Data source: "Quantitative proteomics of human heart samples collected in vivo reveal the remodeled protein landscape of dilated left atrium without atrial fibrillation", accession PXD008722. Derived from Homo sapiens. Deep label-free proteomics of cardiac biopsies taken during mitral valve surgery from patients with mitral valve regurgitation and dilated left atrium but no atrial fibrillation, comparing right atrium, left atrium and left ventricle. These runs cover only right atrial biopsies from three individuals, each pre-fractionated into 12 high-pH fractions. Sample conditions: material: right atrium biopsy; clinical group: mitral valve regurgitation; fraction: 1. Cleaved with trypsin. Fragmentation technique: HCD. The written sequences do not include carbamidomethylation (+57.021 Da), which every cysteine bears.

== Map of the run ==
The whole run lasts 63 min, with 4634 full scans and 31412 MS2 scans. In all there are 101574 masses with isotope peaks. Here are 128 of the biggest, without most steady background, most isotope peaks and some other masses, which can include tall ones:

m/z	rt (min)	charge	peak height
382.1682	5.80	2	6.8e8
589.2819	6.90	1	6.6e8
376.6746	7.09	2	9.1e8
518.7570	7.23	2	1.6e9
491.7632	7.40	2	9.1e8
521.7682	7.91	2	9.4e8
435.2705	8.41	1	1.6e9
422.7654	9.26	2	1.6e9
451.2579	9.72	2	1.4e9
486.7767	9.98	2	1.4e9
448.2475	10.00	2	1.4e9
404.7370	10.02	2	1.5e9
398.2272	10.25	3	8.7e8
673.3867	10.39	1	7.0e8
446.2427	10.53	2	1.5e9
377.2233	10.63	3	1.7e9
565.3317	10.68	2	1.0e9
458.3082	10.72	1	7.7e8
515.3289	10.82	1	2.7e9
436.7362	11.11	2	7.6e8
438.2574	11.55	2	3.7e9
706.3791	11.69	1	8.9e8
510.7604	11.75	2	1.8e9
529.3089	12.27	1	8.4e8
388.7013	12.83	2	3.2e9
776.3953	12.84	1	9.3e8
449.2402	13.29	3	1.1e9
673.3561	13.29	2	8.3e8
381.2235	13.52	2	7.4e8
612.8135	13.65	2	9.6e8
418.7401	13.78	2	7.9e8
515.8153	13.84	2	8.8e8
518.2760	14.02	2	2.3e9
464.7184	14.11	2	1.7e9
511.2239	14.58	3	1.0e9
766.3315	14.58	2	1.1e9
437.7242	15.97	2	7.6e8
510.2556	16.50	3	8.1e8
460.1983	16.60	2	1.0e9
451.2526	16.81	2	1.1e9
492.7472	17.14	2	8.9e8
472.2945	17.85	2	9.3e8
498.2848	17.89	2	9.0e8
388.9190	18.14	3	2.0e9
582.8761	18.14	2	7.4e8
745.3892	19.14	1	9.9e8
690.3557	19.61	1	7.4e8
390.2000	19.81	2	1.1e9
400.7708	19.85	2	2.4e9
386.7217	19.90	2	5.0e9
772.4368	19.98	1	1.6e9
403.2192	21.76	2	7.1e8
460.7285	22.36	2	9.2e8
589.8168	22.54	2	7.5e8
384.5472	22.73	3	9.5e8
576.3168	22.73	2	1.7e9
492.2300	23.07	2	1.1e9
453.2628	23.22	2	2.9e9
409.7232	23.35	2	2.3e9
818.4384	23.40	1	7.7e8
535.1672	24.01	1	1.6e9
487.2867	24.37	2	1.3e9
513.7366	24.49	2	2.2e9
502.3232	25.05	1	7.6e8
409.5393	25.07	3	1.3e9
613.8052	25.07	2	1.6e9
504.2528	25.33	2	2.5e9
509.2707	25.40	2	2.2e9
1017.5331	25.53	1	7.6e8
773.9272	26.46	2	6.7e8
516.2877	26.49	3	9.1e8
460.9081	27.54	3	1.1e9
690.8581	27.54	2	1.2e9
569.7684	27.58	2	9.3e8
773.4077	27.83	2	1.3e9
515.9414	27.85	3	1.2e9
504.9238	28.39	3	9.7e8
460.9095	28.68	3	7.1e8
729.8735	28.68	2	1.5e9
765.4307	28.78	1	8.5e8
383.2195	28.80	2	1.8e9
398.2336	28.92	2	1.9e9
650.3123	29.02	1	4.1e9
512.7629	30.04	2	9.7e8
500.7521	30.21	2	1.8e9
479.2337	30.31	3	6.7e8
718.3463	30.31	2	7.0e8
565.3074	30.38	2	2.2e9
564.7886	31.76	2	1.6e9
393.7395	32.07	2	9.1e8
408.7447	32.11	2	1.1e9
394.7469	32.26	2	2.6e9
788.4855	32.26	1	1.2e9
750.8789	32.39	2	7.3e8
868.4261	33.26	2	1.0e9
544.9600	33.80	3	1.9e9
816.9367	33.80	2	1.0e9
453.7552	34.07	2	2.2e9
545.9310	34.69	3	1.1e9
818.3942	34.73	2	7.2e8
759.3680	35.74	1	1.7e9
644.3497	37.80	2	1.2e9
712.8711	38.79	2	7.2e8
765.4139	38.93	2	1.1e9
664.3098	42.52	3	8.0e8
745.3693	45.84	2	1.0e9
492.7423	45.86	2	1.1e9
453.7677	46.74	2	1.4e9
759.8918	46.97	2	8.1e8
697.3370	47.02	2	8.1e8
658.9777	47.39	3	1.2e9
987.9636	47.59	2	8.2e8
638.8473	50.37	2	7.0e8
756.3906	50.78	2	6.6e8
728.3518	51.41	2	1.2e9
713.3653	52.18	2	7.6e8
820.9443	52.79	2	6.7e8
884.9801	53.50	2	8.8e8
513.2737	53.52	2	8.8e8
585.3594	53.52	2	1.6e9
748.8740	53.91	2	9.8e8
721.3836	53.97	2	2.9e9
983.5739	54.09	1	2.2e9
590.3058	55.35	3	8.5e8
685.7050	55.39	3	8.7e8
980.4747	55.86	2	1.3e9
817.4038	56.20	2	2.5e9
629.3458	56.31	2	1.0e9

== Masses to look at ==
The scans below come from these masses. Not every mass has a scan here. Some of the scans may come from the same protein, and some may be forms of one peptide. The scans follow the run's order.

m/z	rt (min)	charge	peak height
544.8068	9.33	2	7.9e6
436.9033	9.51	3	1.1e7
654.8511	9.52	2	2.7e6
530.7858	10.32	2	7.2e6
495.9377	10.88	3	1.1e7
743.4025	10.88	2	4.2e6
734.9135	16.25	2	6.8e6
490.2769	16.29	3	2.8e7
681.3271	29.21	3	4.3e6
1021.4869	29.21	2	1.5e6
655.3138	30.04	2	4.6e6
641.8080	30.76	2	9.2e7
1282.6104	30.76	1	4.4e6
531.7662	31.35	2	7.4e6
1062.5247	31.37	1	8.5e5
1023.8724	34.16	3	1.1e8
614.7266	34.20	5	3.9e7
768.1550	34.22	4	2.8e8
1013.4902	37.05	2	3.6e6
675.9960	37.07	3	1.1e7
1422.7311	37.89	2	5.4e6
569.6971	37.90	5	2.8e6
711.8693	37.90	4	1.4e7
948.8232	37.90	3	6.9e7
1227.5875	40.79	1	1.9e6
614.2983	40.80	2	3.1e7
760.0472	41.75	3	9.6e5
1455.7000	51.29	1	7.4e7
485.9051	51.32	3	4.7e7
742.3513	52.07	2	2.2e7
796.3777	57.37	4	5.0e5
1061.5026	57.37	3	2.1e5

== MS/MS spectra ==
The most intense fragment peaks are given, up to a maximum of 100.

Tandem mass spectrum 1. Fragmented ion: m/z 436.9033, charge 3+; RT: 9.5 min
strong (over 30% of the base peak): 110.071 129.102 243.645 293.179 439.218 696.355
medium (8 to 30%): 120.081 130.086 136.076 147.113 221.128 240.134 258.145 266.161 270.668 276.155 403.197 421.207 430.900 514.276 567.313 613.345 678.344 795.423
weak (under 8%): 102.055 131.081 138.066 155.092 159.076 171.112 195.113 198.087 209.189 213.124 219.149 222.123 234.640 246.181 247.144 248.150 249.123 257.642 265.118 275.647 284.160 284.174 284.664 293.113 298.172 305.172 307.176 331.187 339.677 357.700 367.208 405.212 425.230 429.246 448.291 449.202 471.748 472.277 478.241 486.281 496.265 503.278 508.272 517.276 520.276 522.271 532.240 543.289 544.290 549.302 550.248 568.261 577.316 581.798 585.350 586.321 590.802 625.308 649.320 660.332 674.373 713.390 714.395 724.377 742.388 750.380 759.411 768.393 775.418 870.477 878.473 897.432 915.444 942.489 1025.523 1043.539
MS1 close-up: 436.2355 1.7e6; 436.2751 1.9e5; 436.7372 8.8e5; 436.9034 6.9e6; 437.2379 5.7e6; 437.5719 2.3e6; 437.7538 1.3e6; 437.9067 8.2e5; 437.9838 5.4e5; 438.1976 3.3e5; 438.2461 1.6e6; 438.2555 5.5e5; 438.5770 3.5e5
Candidate: HKTFVEKYEK
Estimated confidence: very strong, 99%
Identified fragments: y(1)+ 147.11, y(2)+ 276.16, y(3)+ 439.22, y(4)+ 567.31, y(4)++ 284.16, y(5)+ 696.36, y(6)+ 795.42, y(7)+ 942.49, y(7)++ 471.75, y(8)+ 1043.54, y(8)++ 522.27, y(9)++ 586.32, b(2)+ 266.16, b(3)+ 367.21, b(4)+ 514.28, b(4)++ 257.64, b(5)+ 613.35, b(5)++ 307.18, b(6)+ 742.39, b(7)+ 870.48, b(8)++ 517.28, b(9)++ 581.80, y(1)-H2O+ 129.10, y(1)-NH3+ 130.09, y(2)-H2O+ 258.15, y(3)-H2O+ 421.21, y(4)-H2O+ 549.30, y(4)-NH3++ 275.65, y(5)-H2O+ 678.34, y(5)-H2O++ 339.68, y(8)-H2O+ 1025.52, y(9)-H2O++ 577.32, b(2)-H2O+ 248.15, b(4)-H2O+ 496.27, b(5)-H2O++ 298.17, b(6)-H2O+ 724.38, b(8)-H2O++ 508.27, a(4)+ 486.28, a(5)+ 585.35, a(6)+ 714.40, prec-H2O+++ 430.90, int FV-CO 219.15, int TF-CO 221.13, int FV 247.14, int TF 249.12, int YE-CO 265.12, int YE 293.11, int VEKY 520.28, int EKYE 550.25, Imm-E 102.06, Imm-H 110.07, Imm-F 120.08, Imm-Y 136.08

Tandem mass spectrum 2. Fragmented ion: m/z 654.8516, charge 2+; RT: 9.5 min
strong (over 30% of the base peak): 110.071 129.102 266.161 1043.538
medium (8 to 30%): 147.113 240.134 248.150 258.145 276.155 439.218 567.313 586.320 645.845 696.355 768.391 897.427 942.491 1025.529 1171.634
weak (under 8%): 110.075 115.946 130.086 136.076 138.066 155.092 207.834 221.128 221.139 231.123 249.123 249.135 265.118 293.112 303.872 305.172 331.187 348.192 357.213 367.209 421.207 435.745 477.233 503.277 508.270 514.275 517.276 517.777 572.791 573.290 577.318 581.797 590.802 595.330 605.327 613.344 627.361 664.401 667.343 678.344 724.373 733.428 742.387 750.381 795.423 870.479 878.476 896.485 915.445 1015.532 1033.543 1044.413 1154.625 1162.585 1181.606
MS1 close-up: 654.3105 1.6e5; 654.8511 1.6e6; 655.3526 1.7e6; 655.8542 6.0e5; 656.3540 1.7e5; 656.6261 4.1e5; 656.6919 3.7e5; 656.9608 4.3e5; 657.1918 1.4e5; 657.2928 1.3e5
Same neutral mass as scan 1, in a different charge state and at about the same time. The peaks in common include scan 1's y(2)+, y(3)+, y(4)+, y(5)+, y(6)+, y(7)+, y(8)+ and y(9)++.
Candidate: HKTFVEKYEK
Estimated confidence: very strong, 99%
Identified fragments: y(1)+ 147.11, y(2)+ 276.16, y(3)+ 439.22, y(4)+ 567.31, y(5)+ 696.36, y(6)+ 795.42, y(7)+ 942.49, y(8)+ 1043.54, y(9)+ 1171.63, y(9)++ 586.32, b(2)+ 266.16, b(3)+ 367.21, b(4)+ 514.28, b(5)+ 613.34, b(6)+ 742.39, b(7)+ 870.48, b(7)++ 435.75, b(8)+ 1033.54, b(8)++ 517.28, b(9)+ 1162.59, b(9)++ 581.80, y(1)-H2O+ 129.10, y(1)-NH3+ 130.09, y(2)-H2O+ 258.15, y(3)-H2O+ 421.21, y(5)-H2O+ 678.34, y(8)-H2O+ 1025.53, y(9)-H2O++ 577.32, b(2)-H2O+ 248.15, b(2)-NH3+ 249.14, b(5)-H2O+ 595.33, b(6)-H2O+ 724.37, b(8)-H2O+ 1015.53, b(8)-H2O++ 508.27, b(9)-H2O++ 572.79, b(9)-NH3++ 573.29, prec-H2O++ 645.85, int TF-CO 221.13, int TF 249.12, int YE-CO 265.12, int YE 293.11, int TFV 348.19, int VEK 357.21, int TFVE 477.23, Imm-H 110.07, Imm-Y 136.08, b(8)++ iso1 517.78

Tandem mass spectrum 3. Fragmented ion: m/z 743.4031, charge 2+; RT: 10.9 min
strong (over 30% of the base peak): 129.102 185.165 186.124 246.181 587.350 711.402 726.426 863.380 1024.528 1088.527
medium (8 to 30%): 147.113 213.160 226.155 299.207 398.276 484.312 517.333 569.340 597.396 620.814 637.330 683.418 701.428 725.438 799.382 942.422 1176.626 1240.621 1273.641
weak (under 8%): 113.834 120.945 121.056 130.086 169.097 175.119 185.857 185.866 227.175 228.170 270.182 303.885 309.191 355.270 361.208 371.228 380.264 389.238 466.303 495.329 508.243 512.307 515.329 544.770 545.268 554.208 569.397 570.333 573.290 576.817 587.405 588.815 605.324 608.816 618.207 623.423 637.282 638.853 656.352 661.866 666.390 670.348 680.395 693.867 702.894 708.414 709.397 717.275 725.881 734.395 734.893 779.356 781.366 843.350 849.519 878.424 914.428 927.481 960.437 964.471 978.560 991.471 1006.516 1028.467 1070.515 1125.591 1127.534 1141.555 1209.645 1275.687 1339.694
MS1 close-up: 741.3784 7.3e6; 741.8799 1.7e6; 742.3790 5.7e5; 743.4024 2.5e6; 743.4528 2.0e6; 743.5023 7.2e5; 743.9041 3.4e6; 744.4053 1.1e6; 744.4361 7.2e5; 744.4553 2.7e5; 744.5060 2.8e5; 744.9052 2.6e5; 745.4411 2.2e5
Candidate: VLGKPKPEEM[+15.9949]N[+0.9840]VK
Estimated confidence: very strong, 99%
Identified fragments: y(1)+ 147.11, y(2)+ 246.18, y(3)+ 361.21, y(4)+ 508.24, y(5)+ 637.28, y(7)+ 863.38, y(8)+ 991.47, y(9)+ 1088.53, y(9)++ 544.77, y(10)++ 608.82, y(11)+ 1273.64, y(11)++ 637.33, y(12)++ 693.87, b(2)+ 213.16, b(3)+ 270.18, b(4)+ 398.28, b(5)+ 495.33, b(6)+ 623.42, b(8)+ 849.52, b(9)+ 978.56, b(10)+ 1125.59, b(11)+ 1240.62, b(11)++ 620.81, b(12)+ 1339.69, b(12)++ 670.35, y(1)-H2O+ 129.10, y(1)-NH3+ 130.09, y(2)-H2O+ 228.17, y(5)-CH4SO+ 573.29, y(7)-CH4SO+ 799.38, y(8)-CH4SO+ 927.48, y(9)-CH4SO+ 1024.53, y(9)-H2O+ 1070.52, y(10)-CH4SO++ 576.82, y(11)-CH4SO+ 1209.65, y(11)-CH4SO++ 605.32, y(12)-CH4SO++ 661.87, b(4)-H2O+ 380.26, b(11)-CH4SO+ 1176.63, b(12)-CH4SO+ 1275.69, a(2)+ 185.17, prec-CH4SO++ 711.40, prec-H2O++ 734.40, prec-NH3++ 734.89, int LGK 299.21, int PEEM[+15.9949]N[+0.9840] 618.21, int PEEM[+15.9949]N[+0.9840]V 717.28, y(9)++ iso1 545.27

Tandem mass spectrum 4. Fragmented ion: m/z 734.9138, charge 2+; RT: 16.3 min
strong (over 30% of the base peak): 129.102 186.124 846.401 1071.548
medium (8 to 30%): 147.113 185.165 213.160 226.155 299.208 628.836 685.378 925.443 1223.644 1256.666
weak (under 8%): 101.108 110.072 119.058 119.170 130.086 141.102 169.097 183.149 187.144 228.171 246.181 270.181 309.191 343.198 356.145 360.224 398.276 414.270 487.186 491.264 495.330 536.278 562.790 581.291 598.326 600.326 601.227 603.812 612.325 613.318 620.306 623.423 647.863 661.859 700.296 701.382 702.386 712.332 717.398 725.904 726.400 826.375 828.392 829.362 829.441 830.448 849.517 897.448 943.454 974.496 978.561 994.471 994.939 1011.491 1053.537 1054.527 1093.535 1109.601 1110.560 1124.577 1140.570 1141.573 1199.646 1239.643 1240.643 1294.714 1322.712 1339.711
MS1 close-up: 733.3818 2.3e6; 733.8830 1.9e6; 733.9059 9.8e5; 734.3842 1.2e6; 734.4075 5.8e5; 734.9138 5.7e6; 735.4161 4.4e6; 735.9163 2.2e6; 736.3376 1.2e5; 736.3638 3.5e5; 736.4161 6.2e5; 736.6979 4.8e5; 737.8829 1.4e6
Compared with scan 3, this peptide measures about 16.98 Da lighter. The peaks in common include scan 3's b(3)+, b(4)+, b(5)+, b(6)+, b(8)+, b(9)+, y(1)+ and y(2)+. Shifted by that mass, divided by the ion's charge: that scan's b(11)+ to 1223.64, b(11)++ to 612.33, b(12)+ to 1322.71, b(12)++ to 661.86, y(4)+ to 491.26.
Candidate: VLGKPKPEEMNVK
Estimated confidence: very strong, 99%
Identified fragments: y(1)+ 147.11, y(2)+ 246.18, y(3)+ 360.22, y(4)+ 491.26, y(5)+ 620.31, y(7)+ 846.40, y(8)+ 974.50, y(9)+ 1071.55, y(9)++ 536.28, y(10)+ 1199.65, y(10)++ 600.33, y(11)+ 1256.67, y(11)++ 628.84, y(12)++ 685.38, b(2)+ 213.16, b(3)+ 270.18, b(4)+ 398.28, b(5)+ 495.33, b(6)+ 623.42, b(8)+ 849.52, b(9)+ 978.56, b(10)+ 1109.60, b(11)+ 1223.64, b(11)++ 612.33, b(12)+ 1322.71, b(12)++ 661.86, y(1)-H2O+ 129.10, y(1)-NH3+ 130.09, y(2)-H2O+ 228.17, y(3)-NH3+ 343.20, y(7)-H2O+ 828.39, y(9)-H2O+ 1053.54, y(9)-NH3+ 1054.53, y(11)-NH3+ 1239.64, b(11)-NH3++ 603.81, a(2)+ 185.17, a(12)+ 1294.71, prec-H2O++ 725.90, prec-NH3++ 726.40, int GK 186.12, int KP 226.16, int LGK 299.21, int PEE 356.15, int PEEM 487.19, int PKPEE 581.29, int PEEMN 601.23, int PEEMNV 700.30, int PKPEEM 712.33, Imm-K 101.11

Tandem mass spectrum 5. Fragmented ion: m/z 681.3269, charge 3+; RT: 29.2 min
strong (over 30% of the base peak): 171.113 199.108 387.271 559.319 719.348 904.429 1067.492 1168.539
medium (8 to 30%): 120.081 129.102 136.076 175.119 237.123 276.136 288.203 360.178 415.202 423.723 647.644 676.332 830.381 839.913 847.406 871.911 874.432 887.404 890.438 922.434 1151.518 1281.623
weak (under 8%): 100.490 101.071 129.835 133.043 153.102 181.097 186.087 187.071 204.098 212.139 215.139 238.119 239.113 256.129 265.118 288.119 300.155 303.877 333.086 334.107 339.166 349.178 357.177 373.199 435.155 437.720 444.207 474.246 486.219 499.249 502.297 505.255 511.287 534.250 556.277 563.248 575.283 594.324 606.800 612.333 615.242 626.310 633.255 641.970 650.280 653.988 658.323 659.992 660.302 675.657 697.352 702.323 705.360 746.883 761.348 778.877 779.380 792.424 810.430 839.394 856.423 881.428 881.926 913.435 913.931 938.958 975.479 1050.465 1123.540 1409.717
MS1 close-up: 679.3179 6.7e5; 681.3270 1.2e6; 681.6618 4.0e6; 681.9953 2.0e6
Candidate: TPTGEM[+15.9949]KITYGQCGDVLR
Estimated confidence: very strong, 99%
Identified fragments: y(1)+ 175.12, y(2)+ 288.20, y(3)+ 387.27, y(4)+ 502.30, y(5)+ 559.32, y(6)+ 719.35, y(6)++ 360.18, y(7)+ 847.41, y(8)+ 904.43, y(9)+ 1067.49, y(9)++ 534.25, y(10)+ 1168.54, y(11)+ 1281.62, y(12)+ 1409.72, y(12)++ 705.36, y(13)++ 778.88, y(15)++ 871.91, y(16)++ 922.43, y(17)+++ 647.64, b(2)+ 199.11, b(3)+ 300.16, b(4)+ 357.18, b(5)+ 486.22, b(6)+ 633.26, b(7)+ 761.35, b(8)+ 874.43, b(8)++ 437.72, b(9)+ 975.48, y(6)-NH3+ 702.32, y(7)-NH3+ 830.38, y(7)-H2O++ 415.20, y(8)-NH3+ 887.40, y(8)-NH3++ 444.21, y(9)-NH3+ 1050.47, y(10)-NH3+ 1151.52, y(13)-CH4SO++ 746.88, y(15)-CH4SO++ 839.91, y(16)-CH4SO++ 890.44, y(16)-H2O++ 913.44, y(16)-NH3++ 913.93, b(2)-H2O+ 181.10, b(4)-H2O+ 339.17, b(6)-H2O+ 615.24, b(7)-CH4SO+ 697.35, b(8)-CH4SO+ 810.43, b(8)-H2O+ 856.42, a(2)+ 171.11, prec-CH4SO+++ 659.99, prec-NH3+++ 675.66, int GQ 186.09, int GE 187.07, int IT 215.14, int TY-CO 237.12, int PTG-H2O 238.12, int PTG 256.13, int TY 265.12, int M[+15.9949]K 276.14, int TGE 288.12, int CGD 333.09, int GEM[+15.9949] 334.11, int TGEM[+15.9949] 435.16, int PTGEM[+15.9949]K 660.30, Imm-Q 101.07, Imm-C(cam) 133.04, Imm-Y 136.08, y(13)++ iso1 779.38

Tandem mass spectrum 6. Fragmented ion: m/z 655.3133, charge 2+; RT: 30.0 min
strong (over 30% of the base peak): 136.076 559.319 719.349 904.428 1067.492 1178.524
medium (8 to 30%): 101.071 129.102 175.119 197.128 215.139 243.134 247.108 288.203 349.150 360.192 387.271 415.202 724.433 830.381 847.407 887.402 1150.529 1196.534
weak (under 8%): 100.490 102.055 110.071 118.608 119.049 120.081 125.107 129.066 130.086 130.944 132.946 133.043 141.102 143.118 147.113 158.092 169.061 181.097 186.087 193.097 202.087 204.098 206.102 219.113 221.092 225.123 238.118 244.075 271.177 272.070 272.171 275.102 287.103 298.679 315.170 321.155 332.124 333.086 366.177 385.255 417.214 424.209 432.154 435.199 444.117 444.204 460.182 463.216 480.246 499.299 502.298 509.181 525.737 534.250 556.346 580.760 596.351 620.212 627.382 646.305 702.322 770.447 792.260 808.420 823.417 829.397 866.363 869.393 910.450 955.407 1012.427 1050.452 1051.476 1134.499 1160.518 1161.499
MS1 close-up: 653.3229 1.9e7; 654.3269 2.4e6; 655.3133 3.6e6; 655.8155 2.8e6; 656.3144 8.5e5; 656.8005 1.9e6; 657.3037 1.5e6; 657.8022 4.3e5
Compared with scan 5, this peptide measures about 732.35 Da lighter. Recurring here: that scan's y(3)+, y(4)+, y(5)+, y(6)+, y(7)+, y(8)+, y(9)+ and y(9)++. Moved by the same mass: scan 5's b(9)+ to 243.13 (b(2)+ here).
Candidate: IT[+27.9949]YGQCGDVLR
Estimated confidence: strong, 85%
Close rivals: [+27.9949]-ITYGQCGDVLR (very weak, 5%)
Identified fragments under the best match: y(1)+ 175.12, y(2)+ 288.20, y(3)+ 387.27, y(4)+ 502.30, y(5)+ 559.32, y(6)+ 719.35, y(7)+ 847.41, y(7)++ 424.21, y(8)+ 904.43, y(9)+ 1067.49, y(9)++ 534.25, y(10)+ 1196.53, b(2)+ 243.13, b(4)+ 463.22, y(1)-NH3+ 158.09, y(2)-NH3+ 271.18, y(6)-NH3+ 702.32, y(7)-H2O+ 829.40, y(7)-NH3+ 830.38, y(7)-H2O++ 415.20, y(8)-NH3+ 887.40, y(8)-NH3++ 444.20, y(9)-NH3++ 525.74, y(10)-H2O+ 1178.52, b(2)-H2O+ 225.12, a(2)+ 215.14, prec-H2O++ 646.31, int GQ 186.09, int YG-CO 193.10, int YG 221.09, int CGD 333.09, int YGQ 349.15, int CGDV 432.15, int YGQC 509.18, Imm-Q 101.07, Imm-C(cam) 133.04, Imm-Y 136.08

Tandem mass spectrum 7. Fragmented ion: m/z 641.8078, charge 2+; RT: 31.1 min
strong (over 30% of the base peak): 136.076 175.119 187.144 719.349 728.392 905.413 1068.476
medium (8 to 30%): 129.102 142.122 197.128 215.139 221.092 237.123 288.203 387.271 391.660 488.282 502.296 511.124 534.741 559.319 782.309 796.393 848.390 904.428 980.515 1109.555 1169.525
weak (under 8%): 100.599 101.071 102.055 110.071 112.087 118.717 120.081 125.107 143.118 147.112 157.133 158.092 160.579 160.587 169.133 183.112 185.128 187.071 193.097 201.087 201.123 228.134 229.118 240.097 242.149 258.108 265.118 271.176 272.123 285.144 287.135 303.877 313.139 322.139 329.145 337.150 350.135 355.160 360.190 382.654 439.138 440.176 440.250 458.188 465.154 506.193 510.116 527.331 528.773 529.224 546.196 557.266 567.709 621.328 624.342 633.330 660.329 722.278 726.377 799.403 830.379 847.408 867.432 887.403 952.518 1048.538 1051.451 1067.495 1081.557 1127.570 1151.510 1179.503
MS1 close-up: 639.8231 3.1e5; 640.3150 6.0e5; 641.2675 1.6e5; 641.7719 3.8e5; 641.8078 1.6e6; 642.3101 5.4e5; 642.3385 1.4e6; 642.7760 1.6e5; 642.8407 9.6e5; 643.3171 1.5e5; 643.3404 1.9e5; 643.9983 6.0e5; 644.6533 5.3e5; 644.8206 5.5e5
Against scan 6, this peptide measures about 27.01 Da lighter. Recurring here: that scan's y(1)+, y(2)+, y(3)+, y(4)+, y(5)+ and y(6)+. Moved by the same mass: that scan's y(10)+ to 1169.53.
Candidate: ITYGQ[+0.9840]CGDVLR
Estimated confidence: very strong, 99%
Identified fragments: y(1)+ 175.12, y(2)+ 288.20, y(3)+ 387.27, y(4)+ 502.30, y(5)+ 559.32, y(6)+ 719.35, y(7)+ 848.39, y(8)+ 905.41, y(9)+ 1068.48, y(9)++ 534.74, y(10)+ 1169.53, b(2)+ 215.14, y(1)-NH3+ 158.09, y(2)-NH3+ 271.18, y(7)-H2O+ 830.38, y(8)-H2O+ 887.40, y(9)-NH3+ 1051.45, y(10)-H2O+ 1151.51, b(2)-H2O+ 197.13, b(3)-H2O+ 360.19, a(2)+ 187.14, int GQ[+0.9840] 187.07, int YG-CO 193.10, int YG 221.09, int TY-CO 237.12, int TY 265.12, int GDV 272.12, int TYG 322.14, int YGQ[+0.9840] 350.14, Imm-R-NH3 112.09, Imm-Y 136.08

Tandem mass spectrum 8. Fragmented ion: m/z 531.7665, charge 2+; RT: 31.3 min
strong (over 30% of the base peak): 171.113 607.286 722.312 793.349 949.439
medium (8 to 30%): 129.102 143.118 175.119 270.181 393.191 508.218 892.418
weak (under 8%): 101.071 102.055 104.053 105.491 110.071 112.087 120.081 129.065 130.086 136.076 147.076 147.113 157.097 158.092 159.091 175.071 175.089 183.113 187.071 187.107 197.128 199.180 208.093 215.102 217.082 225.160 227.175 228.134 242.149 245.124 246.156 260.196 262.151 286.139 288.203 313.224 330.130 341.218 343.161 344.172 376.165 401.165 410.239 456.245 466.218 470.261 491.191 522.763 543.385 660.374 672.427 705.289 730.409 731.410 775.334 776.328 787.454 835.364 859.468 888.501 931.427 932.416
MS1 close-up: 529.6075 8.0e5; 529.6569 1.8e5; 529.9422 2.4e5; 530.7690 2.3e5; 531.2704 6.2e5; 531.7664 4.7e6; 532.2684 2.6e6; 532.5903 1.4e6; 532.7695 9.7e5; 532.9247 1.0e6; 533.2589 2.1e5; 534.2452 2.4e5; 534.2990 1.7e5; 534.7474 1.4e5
Candidate: IGVADVDMSR
Estimated confidence: very strong, 99%
Identified fragments: y(1)+ 175.12, y(2)+ 262.15, y(3)+ 393.19, y(4)+ 508.22, y(5)+ 607.29, y(6)+ 722.31, y(7)+ 793.35, y(8)+ 892.42, y(9)+ 949.44, b(2)+ 171.11, b(3)+ 270.18, b(4)+ 341.22, b(5)+ 456.25, y(1)-NH3+ 158.09, y(2)-NH3+ 245.12, y(3)-NH3+ 376.17, y(4)-NH3+ 491.19, y(6)-NH3+ 705.29, y(7)-H2O+ 775.33, y(7)-NH3+ 776.33, y(9)-H2O+ 931.43, y(9)-NH3+ 932.42, y(9)-H2O++ 466.22, a(2)+ 143.12, a(4)+ 313.22, prec-H2O++ 522.76, int GV-CO 129.10, int GV 157.10, int AD 187.07, int DV-CO 187.11, int DV 215.10, int GVA 228.13, int VAD 286.14, int DVD 330.13, int GVAD 343.16, int ADVD 401.17, Imm-M 104.05, Imm-R-NH3 112.09

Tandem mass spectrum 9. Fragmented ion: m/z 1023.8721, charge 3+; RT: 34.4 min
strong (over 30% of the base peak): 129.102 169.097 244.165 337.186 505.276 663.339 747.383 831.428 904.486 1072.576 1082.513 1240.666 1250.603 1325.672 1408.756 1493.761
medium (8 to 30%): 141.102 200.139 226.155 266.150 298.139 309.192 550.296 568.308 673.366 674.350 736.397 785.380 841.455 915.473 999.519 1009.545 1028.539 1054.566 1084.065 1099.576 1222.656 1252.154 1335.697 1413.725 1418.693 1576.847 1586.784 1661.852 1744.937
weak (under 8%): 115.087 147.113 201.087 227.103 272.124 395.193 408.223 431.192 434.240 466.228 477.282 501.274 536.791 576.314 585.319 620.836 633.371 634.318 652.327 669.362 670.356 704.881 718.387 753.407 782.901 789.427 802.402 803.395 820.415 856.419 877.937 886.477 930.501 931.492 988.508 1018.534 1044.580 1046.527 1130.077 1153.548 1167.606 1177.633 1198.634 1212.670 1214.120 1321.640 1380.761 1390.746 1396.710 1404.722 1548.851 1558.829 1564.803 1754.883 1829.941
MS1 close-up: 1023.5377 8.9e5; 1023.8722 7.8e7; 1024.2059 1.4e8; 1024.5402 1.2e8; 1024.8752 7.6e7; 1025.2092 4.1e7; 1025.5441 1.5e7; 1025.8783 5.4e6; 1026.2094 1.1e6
Candidate: EAAKPAPAPAPAPAPAPAPAPEAPKEPAFDPK
Estimated confidence: very strong, 99%
Identified fragments: y(1)+ 147.11, y(2)+ 244.17, y(6)+ 674.35, y(7)+ 803.40, y(8)+ 931.49, y(9)+ 1028.54, y(10)+ 1099.58, y(10)++ 550.30, y(12)+ 1325.67, y(12)++ 663.34, y(13)+ 1396.71, y(14)+ 1493.76, y(14)++ 747.38, y(15)+ 1564.80, y(15)++ 782.90, y(16)+ 1661.85, y(16)++ 831.43, y(18)+ 1829.94, y(18)++ 915.47, y(20)++ 999.52, y(24)++ 1167.61, y(28)++ 1335.70, b(2)+ 201.09, b(3)+ 272.12, b(6)+ 568.31, b(8)+ 736.40, b(10)+ 904.49, b(11)++ 501.27, b(12)+ 1072.58, b(12)++ 536.79, b(13)++ 585.32, b(14)+ 1240.67, b(14)++ 620.84, b(15)++ 669.36, b(16)+ 1408.76, b(16)++ 704.88, b(17)++ 753.41, b(18)+ 1576.85, b(20)+ 1744.94, b(26)++ 1198.63, b(30)++ 1413.73, y(1)-H2O+ 129.10, y(2)-H2O+ 226.16, y(7)-H2O+ 785.38, b(8)-H2O+ 718.39, b(9)-H2O++ 408.22, b(10)-H2O+ 886.48, b(12)-H2O+ 1054.57, b(13)-H2O++ 576.31, b(14)-H2O+ 1222.66, b(16)-H2O+ 1390.75, b(18)-H2O+ 1558.83, b(30)-H2O++ 1404.72, a(12)+ 1044.58, a(14)+ 1212.67, a(16)+ 1380.76, a(18)+ 1548.85, int PA-CO 141.10, int PA 169.10, int AK 200.14, int PE 227.10, int PAP 266.15, int APE 298.14, int PAPA 337.19, int PAPE 395.19, int PAFD 431.19, int PAPAP 434.24, int PAPEA 466.23, int PAPAPA 505.28, int PEAPKE 652.33, int PKEPAF 670.36

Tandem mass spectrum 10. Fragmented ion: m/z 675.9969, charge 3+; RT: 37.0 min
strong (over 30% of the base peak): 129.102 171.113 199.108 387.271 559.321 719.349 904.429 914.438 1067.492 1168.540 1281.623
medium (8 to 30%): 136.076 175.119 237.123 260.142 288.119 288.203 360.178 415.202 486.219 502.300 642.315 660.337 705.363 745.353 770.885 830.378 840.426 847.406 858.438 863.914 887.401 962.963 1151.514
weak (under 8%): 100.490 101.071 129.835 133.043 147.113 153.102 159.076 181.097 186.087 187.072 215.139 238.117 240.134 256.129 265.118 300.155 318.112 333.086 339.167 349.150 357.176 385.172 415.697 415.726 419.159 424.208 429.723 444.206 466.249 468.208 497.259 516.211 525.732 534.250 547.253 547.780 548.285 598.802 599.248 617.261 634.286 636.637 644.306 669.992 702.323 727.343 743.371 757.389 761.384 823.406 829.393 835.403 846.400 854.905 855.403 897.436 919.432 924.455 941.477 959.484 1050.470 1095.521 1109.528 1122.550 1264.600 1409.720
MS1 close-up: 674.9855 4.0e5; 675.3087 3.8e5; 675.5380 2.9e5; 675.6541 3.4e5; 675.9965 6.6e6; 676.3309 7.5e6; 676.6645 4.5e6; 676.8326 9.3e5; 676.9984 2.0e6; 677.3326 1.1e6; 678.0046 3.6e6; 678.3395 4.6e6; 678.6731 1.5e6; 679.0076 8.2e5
Compared with scan 5, this peptide measures about 15.99 Da lighter. Shared peaks include that scan's y(7)+, y(8)+, y(9)+, y(9)++, y(10)+, y(11)+, y(12)+ and y(12)++. Moved by the same mass, divided by the ion's charge: that scan's b(6)+ to 617.26, b(7)+ to 745.35, b(8)+ to 858.44, b(8)++ to 429.72, b(9)+ to 959.48.
Candidate: TPTGEMKITYGQCGDVLR
Estimated confidence: very strong, 99%
Identified fragments: y(1)+ 175.12, y(2)+ 288.20, y(3)+ 387.27, y(4)+ 502.30, y(5)+ 559.32, y(6)+ 719.35, y(6)++ 360.18, y(7)+ 847.41, y(7)++ 424.21, y(8)+ 904.43, y(9)+ 1067.49, y(9)++ 534.25, y(10)+ 1168.54, y(11)+ 1281.62, y(12)+ 1409.72, y(12)++ 705.36, y(13)++ 770.89, y(14)++ 835.40, y(15)++ 863.91, y(16)++ 914.44, y(17)++ 962.96, y(17)+++ 642.32, b(2)+ 199.11, b(3)+ 300.16, b(4)+ 357.18, b(5)+ 486.22, b(6)+ 617.26, b(7)+ 745.35, b(8)+ 858.44, b(8)++ 429.72, b(9)+ 959.48, b(10)+ 1122.55, y(6)-NH3+ 702.32, y(7)-H2O+ 829.39, y(7)-NH3+ 830.38, y(7)-H2O++ 415.20, y(7)-NH3++ 415.70, y(8)-NH3+ 887.40, y(8)-NH3++ 444.21, y(9)-NH3+ 1050.47, y(9)-NH3++ 525.73, y(10)-NH3+ 1151.51, y(11)-NH3+ 1264.60, y(15)-H2O++ 854.91, y(15)-NH3++ 855.40, b(2)-H2O+ 181.10, b(4)-H2O+ 339.17, b(5)-H2O+ 468.21, b(6)-H2O+ 599.25, b(7)-H2O+ 727.34, b(8)-H2O+ 840.43, b(9)-H2O+ 941.48, a(2)+ 171.11, prec-H2O+++ 669.99, int TG 159.08, int GQ 186.09, int GE 187.07, int IT 215.14, int TY-CO 237.12, int PTG-H2O 238.12, int PTG 256.13, int MK 260.14, int TY 265.12, int TGE 288.12, int GEM 318.11, int CGD 333.09, int YGQ 349.15, int PTGE 385.17, int TGEM 419.16, int PTGEM 516.21, int PTGEMK 644.31, Imm-Q 101.07, Imm-C(cam) 133.04, Imm-Y 136.08

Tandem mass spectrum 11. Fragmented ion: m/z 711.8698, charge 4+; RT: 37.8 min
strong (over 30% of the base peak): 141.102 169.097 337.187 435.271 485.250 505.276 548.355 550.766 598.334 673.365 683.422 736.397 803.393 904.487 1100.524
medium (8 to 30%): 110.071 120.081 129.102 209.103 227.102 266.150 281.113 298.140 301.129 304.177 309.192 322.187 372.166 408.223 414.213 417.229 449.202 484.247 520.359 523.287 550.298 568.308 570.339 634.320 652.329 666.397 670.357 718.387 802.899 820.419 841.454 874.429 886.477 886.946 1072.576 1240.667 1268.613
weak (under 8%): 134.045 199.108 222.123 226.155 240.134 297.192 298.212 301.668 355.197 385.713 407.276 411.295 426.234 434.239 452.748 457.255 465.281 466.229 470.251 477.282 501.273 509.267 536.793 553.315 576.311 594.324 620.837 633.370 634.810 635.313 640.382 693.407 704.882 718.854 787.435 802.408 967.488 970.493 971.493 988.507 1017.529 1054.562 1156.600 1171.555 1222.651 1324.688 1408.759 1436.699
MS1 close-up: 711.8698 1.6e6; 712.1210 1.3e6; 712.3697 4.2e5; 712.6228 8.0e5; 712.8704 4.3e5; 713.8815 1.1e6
Relative to scan 9, this peptide measures about 225.14 Da lighter. Recurring here: scan 9's b(10)+, b(11)++, b(12)+, b(12)++, b(14)+, b(14)++, b(16)+ and b(16)++. Shifted by that mass, divided by the ion's charge: scan 9's y(6)+ to 449.20 (y(4)+ here), y(9)+ to 803.39 (y(7)+ here), y(10)+ to 874.43 (y(8)+ here), y(12)+ to 1100.52 (y(10)+ here), y(12)++ to 550.77 (y(10)++ here).
Candidate: EAAKPAPAPAPAPAPAPAPAPEAPKEPAFD
Estimated confidence: very strong, 99%
Identified fragments: y(1)+ 134.05, y(2)+ 281.11, y(4)+ 449.20, y(7)+ 803.39, y(8)+ 874.43, y(10)+ 1100.52, y(10)++ 550.77, y(11)+ 1171.56, y(12)+ 1268.61, y(12)++ 634.81, y(14)+ 1436.70, y(14)++ 718.85, y(16)++ 802.90, y(18)++ 886.95, b(6)+ 568.31, b(8)+ 736.40, b(9)++ 417.23, b(10)+ 904.49, b(10)++ 452.75, b(11)++ 501.27, b(12)+ 1072.58, b(12)++ 536.79, b(14)+ 1240.67, b(14)++ 620.84, b(16)+ 1408.76, b(16)++ 704.88, b(5)-H2O++ 240.13, b(6)-H2O+ 550.30, b(8)-H2O+ 718.39, b(9)-H2O++ 408.22, b(10)-H2O+ 886.48, b(12)-H2O+ 1054.56, b(13)-H2O++ 576.31, b(14)-H2O+ 1222.65, int PAP 266.15, int AKP 297.19, int APE 298.14, int PAPA 337.19, int PKE 355.20, int EAPK 426.23, int PAPAP 434.24, int PAPEA 466.23, int PAPAPA 505.28, int PEAPK 523.29, int PEAPKE 652.33, int PKEPAF 670.36, Imm-F 120.08, y(12)++ iso1 635.31

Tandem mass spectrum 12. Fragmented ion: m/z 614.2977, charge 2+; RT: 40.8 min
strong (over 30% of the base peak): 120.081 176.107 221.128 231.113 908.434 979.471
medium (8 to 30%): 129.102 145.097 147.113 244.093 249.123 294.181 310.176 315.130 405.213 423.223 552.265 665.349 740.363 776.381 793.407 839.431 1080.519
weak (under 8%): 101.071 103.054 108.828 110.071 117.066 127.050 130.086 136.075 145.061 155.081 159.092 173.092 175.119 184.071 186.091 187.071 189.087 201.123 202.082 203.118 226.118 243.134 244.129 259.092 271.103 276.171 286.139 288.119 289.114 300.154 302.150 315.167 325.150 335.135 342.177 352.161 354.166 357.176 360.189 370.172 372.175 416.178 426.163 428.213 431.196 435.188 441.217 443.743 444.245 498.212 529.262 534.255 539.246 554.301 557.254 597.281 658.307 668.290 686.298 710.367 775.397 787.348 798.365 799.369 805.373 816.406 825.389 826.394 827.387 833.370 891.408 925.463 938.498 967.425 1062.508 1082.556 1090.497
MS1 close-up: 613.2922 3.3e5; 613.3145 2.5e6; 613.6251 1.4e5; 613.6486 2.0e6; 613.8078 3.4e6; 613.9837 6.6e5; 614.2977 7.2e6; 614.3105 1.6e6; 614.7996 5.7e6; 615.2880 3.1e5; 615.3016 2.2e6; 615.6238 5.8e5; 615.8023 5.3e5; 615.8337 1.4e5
Candidate: FTADQIEEFK
Estimated confidence: very strong, 99%
Identified fragments: y(1)+ 147.11, y(2)+ 294.18, y(3)+ 423.22, y(4)+ 552.27, y(5)+ 665.35, y(6)+ 793.41, y(7)+ 908.43, y(8)+ 979.47, y(9)+ 1080.52, b(2)+ 249.12, b(4)+ 435.19, b(7)+ 805.37, y(1)-H2O+ 129.10, y(1)-NH3+ 130.09, y(2)-H2O+ 276.17, y(3)-H2O+ 405.21, y(4)-H2O+ 534.26, y(6)-H2O+ 775.40, y(6)-NH3+ 776.38, y(7)-NH3+ 891.41, y(9)-H2O+ 1062.51, b(2)-H2O+ 231.11, b(3)-H2O+ 302.15, a(2)+ 221.13, int TA-CO 145.10, int TA-H2O 155.08, int TA 173.09, int AD 187.07, int IE 243.13, int DQ 244.09, int EE 259.09, int TAD 288.12, int ADQ 315.13, int IEE-H2O 354.17, int DQI 357.18, int IEE 372.18, int TADQ 416.18, int ADQI 428.21, Imm-Q 101.07, Imm-F 120.08

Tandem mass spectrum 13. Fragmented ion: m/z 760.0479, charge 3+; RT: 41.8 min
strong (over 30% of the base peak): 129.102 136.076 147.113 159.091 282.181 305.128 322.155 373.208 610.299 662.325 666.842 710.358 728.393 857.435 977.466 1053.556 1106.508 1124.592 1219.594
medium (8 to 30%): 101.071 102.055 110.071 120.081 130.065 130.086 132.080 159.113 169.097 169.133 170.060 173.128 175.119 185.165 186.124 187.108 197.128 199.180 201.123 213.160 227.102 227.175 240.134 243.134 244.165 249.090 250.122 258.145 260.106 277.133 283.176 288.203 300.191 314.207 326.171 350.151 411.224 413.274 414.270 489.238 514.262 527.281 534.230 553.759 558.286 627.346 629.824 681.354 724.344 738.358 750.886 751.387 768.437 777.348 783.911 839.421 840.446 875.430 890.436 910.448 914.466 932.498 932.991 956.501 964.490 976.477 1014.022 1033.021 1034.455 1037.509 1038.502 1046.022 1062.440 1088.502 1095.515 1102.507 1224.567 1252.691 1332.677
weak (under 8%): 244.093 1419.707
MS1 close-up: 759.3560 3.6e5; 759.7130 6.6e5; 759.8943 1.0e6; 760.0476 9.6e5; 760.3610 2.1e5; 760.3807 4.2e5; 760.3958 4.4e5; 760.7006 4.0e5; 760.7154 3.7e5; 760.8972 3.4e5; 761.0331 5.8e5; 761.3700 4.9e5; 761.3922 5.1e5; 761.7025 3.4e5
Candidate: WYTM[+15.9949]LANEKAPVEGIGQPEK via the M+1 peak
Estimated confidence: very strong, 99%
Identified fragments: y(1)+ 147.11, y(3)+ 373.21, y(3)++ 187.11, y(5)+ 558.29, y(7)+ 728.39, y(8)+ 857.44, y(9)+ 956.50, y(10)+ 1053.56, y(10)++ 527.28, y(11)+ 1124.59, y(12)+ 1252.69, y(15)++ 783.91, y(16)++ 840.45, y(18)++ 964.49, y(19)++ 1046.02, b(2)+ 350.15, b(10)+ 1224.57, y(1)-H2O+ 129.10, y(1)-NH3+ 130.09, y(2)-H2O+ 258.15, y(8)-H2O+ 839.42, y(18)-CH4SO++ 932.50, y(19)-CH4SO++ 1014.02, y(19)-NH3++ 1037.51, b(4)-CH4SO+ 534.23, a(2)+ 322.16, int PVE 326.17, Imm-Q 101.07, Imm-E 102.06, Imm-Y 136.08, Imm-W 159.09, y(18)-CH4SO++ iso1 932.99

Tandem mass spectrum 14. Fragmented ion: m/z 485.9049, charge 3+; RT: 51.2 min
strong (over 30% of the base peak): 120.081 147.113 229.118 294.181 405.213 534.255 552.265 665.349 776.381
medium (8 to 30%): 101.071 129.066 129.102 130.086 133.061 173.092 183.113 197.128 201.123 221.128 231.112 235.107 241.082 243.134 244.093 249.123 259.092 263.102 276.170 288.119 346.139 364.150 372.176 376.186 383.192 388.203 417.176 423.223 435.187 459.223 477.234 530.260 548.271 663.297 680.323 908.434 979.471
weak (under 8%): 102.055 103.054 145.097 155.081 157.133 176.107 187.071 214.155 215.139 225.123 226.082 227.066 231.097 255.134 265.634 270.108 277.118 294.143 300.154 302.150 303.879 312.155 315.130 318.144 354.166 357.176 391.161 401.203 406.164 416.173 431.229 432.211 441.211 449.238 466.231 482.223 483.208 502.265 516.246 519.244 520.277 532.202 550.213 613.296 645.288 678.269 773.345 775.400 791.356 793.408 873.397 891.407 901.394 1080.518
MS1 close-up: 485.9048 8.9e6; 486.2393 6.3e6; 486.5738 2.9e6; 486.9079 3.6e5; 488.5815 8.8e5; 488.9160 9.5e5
Compared with scan 12, the neutral mass is about 228.11 Da heavier. Recurring here: that scan's y(2)+, y(3)+, y(4)+, y(5)+, y(6)+, y(7)+, y(8)+ and y(9)+. Shifted by that mass: that scan's b(2)+ to 477.23 (b(4)+ here), b(4)+ to 663.30 (b(6)+ here).
Candidate: IDFTADQIEEFK
Estimated confidence: very strong, 99%
Identified fragments: y(1)+ 147.11, y(2)+ 294.18, y(3)+ 423.22, y(4)+ 552.27, y(5)+ 665.35, y(6)+ 793.41, y(7)+ 908.43, y(8)+ 979.47, y(9)+ 1080.52, b(2)+ 229.12, b(3)+ 376.19, b(4)+ 477.23, b(5)+ 548.27, b(6)+ 663.30, b(7)+ 791.36, y(1)-H2O+ 129.10, y(1)-NH3+ 130.09, y(2)-H2O+ 276.17, y(3)-H2O+ 405.21, y(4)-H2O+ 534.26, y(6)-H2O+ 775.40, y(6)-NH3+ 776.38, y(6)-H2O++ 388.20, y(7)-NH3+ 891.41, b(4)-H2O+ 459.22, b(5)-H2O+ 530.26, b(6)-H2O+ 645.29, b(7)-H2O+ 773.35, a(2)+ 201.12, a(4)+ 449.24, a(5)+ 520.28, int TA-CO 145.10, int TA-H2O 155.08, int TA 173.09, int AD 187.07, int IE-CO 215.14, int FT-CO 221.13, int IE-H2O 225.12, int EE-CO 231.10, int FT-H2O 231.11, int DF-CO 235.11, int EE-H2O 241.08, int IE 243.13, int DQ 244.09, int FT 249.12, int EE 259.09, int DF 263.10, int TAD-H2O 270.11, int EF 277.12, int TAD 288.12, int ADQ 315.13, int DFT-H2O 346.14, int IEE-H2O 354.17, int DQI 357.18, int DFT 364.15, int IEE 372.18, int EEF 406.16, int DFTA 435.19, int IEEF 519.24, Imm-Q 101.07, Imm-E 102.06, Imm-F 120.08

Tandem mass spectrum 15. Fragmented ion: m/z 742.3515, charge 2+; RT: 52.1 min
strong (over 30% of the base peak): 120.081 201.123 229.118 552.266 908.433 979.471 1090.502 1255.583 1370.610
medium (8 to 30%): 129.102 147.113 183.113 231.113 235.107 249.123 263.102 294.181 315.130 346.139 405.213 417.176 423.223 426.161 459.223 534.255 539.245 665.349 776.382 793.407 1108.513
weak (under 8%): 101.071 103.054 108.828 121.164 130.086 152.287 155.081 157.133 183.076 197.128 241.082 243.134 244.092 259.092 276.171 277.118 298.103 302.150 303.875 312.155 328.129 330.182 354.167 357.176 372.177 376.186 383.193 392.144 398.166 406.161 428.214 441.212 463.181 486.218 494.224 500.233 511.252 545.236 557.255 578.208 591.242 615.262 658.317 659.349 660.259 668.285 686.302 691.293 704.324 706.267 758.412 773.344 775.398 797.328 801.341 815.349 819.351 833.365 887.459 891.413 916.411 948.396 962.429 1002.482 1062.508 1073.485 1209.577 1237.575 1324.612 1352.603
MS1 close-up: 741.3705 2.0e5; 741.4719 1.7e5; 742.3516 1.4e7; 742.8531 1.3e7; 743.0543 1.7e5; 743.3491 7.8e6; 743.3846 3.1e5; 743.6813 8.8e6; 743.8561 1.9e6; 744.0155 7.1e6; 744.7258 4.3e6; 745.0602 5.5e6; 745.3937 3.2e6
Relative to scan 14, this peptide measures about 28.00 Da heavier. Recurring here: scan 14's y(1)+, y(2)+, y(3)+, y(4)+, y(5)+, y(6)+, y(7)+ and y(8)+. Shifted by that mass: scan 14's b(6)+ to 691.29, b(7)+ to 819.35, y(9)+ to 1108.51.
Candidate: IDFT[+27.9949]ADQIEEFK
Estimated confidence: strong, 90%
Identified fragments: y(1)+ 147.11, y(2)+ 294.18, y(3)+ 423.22, y(4)+ 552.27, y(5)+ 665.35, y(6)+ 793.41, y(7)+ 908.43, y(8)+ 979.47, y(9)+ 1108.51, y(10)+ 1255.58, y(11)+ 1370.61, b(2)+ 229.12, b(3)+ 376.19, b(6)+ 691.29, b(7)+ 819.35, y(1)-H2O+ 129.10, y(1)-NH3+ 130.09, y(2)-H2O+ 276.17, y(3)-H2O+ 405.21, y(4)-H2O+ 534.26, y(6)-H2O+ 775.40, y(6)-NH3+ 776.38, y(7)-NH3+ 891.41, y(9)-H2O+ 1090.50, y(10)-H2O+ 1237.58, y(11)-H2O+ 1352.60, b(7)-H2O+ 801.34, a(2)+ 201.12, int DF-CO 235.11, int EE-H2O 241.08, int IE 243.13, int DQ 244.09, int FT[+27.9949]-CO 249.12, int EE 259.09, int DF 263.10, int FT[+27.9949] 277.12, int ADQ 315.13, int IEE-H2O 354.17, int DQI 357.18, int IEE 372.18, int DFT[+27.9949] 392.14, int EEF 406.16, int ADQI 428.21, int DFT[+27.9949]A 463.18, int DQIE 486.22, int QIEE 500.23, Imm-Q 101.07, Imm-F 120.08

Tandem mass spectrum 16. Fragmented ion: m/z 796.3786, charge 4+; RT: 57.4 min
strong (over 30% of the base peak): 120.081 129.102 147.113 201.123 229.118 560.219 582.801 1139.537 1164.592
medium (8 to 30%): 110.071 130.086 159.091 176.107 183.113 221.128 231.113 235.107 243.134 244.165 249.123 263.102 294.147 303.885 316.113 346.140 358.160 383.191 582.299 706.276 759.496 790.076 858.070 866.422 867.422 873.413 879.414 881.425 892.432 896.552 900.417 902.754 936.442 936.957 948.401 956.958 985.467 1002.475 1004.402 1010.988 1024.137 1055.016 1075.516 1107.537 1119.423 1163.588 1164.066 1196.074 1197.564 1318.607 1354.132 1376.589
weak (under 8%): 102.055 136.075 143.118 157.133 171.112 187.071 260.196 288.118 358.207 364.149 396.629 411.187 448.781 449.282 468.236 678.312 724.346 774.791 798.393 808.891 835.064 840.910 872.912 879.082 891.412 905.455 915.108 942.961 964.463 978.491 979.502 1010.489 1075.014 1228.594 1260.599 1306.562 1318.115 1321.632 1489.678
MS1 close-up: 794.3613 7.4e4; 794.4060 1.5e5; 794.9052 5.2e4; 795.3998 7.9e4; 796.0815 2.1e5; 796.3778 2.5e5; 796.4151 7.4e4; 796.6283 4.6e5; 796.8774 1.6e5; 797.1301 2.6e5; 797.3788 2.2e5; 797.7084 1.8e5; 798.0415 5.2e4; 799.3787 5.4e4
Candidate: IDFTADQ[+0.9840]IEEFKEAFSLFDRTPTGEM[+15.9949]K
Estimated confidence: strong, 90%
Close rivals: IDFTADQIEEFKEAFSLFDRTPTGEM[+15.9949]K via the M+1 peak (very weak, 5%)
Identified fragments under the best match: y(1)+ 147.11, y(2)+ 294.15, y(6)+ 678.31, y(8)++ 468.24, y(10)+ 1197.56, y(15)++ 872.91, y(16)++ 936.96, y(17)++ 1010.49, y(18)++ 1075.01, y(19)++ 1139.54, y(20)++ 1196.07, y(21)++ 1260.60, y(22)++ 1318.12, y(22)+++ 879.08, y(23)+++ 902.75, y(24)+++ 936.44, y(25)+++ 985.47, b(2)+ 229.12, y(1)-H2O+ 129.10, y(1)-NH3+ 130.09, y(15)-CH4SO++ 840.91, y(17)-CH4SO++ 978.49, y(19)-CH4SO++ 1107.54, y(21)-CH4SO++ 1228.59, a(2)+ 201.12, int TAD 288.12, int ADQ[+0.9840] 316.11, int DFT-H2O 346.14, int DQ[+0.9840]I 358.16, int DFT 364.15, Imm-E 102.06, Imm-F 120.08, y(22)++ iso1 1318.61

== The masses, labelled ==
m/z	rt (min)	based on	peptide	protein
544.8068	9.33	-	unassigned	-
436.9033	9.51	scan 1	HKTFVEKYEK	CDC37
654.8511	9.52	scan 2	HKTFVEKYEK	CDC37
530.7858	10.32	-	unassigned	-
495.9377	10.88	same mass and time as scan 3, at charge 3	VLGKPKPEEM[+15.9949]N[+0.9840]VK	MYL4
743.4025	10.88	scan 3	VLGKPKPEEM[+15.9949]N[+0.9840]VK	MYL4
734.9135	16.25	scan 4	VLGKPKPEEMNVK	MYL4
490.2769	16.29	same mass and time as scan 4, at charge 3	VLGKPKPEEMNVK	MYL4
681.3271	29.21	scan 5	TPTGEM[+15.9949]KITYGQCGDVLR	MYL4
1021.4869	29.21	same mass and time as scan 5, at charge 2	TPTGEM[+15.9949]KITYGQCGDVLR	MYL4
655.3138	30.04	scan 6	IT[+27.9949]YGQCGDVLR (site uncertain)	MYL4 (or a close relative)
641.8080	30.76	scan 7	ITYGQ[+0.9840]CGDVLR	MYL4 (or a close relative)
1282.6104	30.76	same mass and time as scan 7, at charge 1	ITYGQ[+0.9840]CGDVLR	MYL4 (or a close relative)
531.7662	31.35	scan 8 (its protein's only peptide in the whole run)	IGVADVDMSR	SPRYD4 (rests on one peptide)
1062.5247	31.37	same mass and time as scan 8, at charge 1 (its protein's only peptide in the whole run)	IGVADVDMSR	SPRYD4 (rests on one peptide)
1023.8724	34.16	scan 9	EAAKPAPAPAPAPAPAPAPAPEAPKEPAFDPK	MYL4
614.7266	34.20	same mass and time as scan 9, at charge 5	EAAKPAPAPAPAPAPAPAPAPEAPKEPAFDPK	MYL4
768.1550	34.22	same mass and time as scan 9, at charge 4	EAAKPAPAPAPAPAPAPAPAPEAPKEPAFDPK	MYL4
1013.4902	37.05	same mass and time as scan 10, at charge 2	TPTGEMKITYGQCGDVLR	MYL4
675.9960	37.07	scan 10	TPTGEMKITYGQCGDVLR	MYL4
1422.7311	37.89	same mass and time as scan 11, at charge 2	EAAKPAPAPAPAPAPAPAPAPEAPKEPAFD	MYL4
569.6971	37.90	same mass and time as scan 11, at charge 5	EAAKPAPAPAPAPAPAPAPAPEAPKEPAFD	MYL4
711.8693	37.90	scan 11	EAAKPAPAPAPAPAPAPAPAPEAPKEPAFD	MYL4
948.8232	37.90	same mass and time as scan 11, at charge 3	EAAKPAPAPAPAPAPAPAPAPEAPKEPAFD	MYL4
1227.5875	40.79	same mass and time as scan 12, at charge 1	FTADQIEEFK	MYL4
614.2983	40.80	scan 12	FTADQIEEFK	MYL4
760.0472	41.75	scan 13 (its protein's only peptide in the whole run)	WYTM[+15.9949]LANEKAPVEGIGQPEK via the M+1 peak	SPRYD4 (rests on one peptide)
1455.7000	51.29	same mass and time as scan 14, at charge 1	IDFTADQIEEFK	MYL4
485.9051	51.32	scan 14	IDFTADQIEEFK	MYL4
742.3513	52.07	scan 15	IDFT[+27.9949]ADQIEEFK	MYL4
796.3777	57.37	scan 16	IDFTADQ[+0.9840]IEEFKEAFSLFDRTPTGEM[+15.9949]K	MYL4
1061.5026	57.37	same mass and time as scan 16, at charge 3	IDFTADQ[+0.9840]IEEFKEAFSLFDRTPTGEM[+15.9949]K	MYL4

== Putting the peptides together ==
- Scans 3, 4, 5, 6, 7, 9, 10, 11, 12, 14, 15 and 16: 8 peptides of Myosin light chain 4 (MYL4, P12829). These scans cover residues 11-42, 46-83 and 97-109 of its 197 residues. 1 of the peptides could also come from a close relative.
- Scans 8 and 13: 2 peptides of SPRY domain-containing protein 4 (SPRYD4, Q8WW59). These scans cover residues 102-111 and 131-150 of its 207 residues.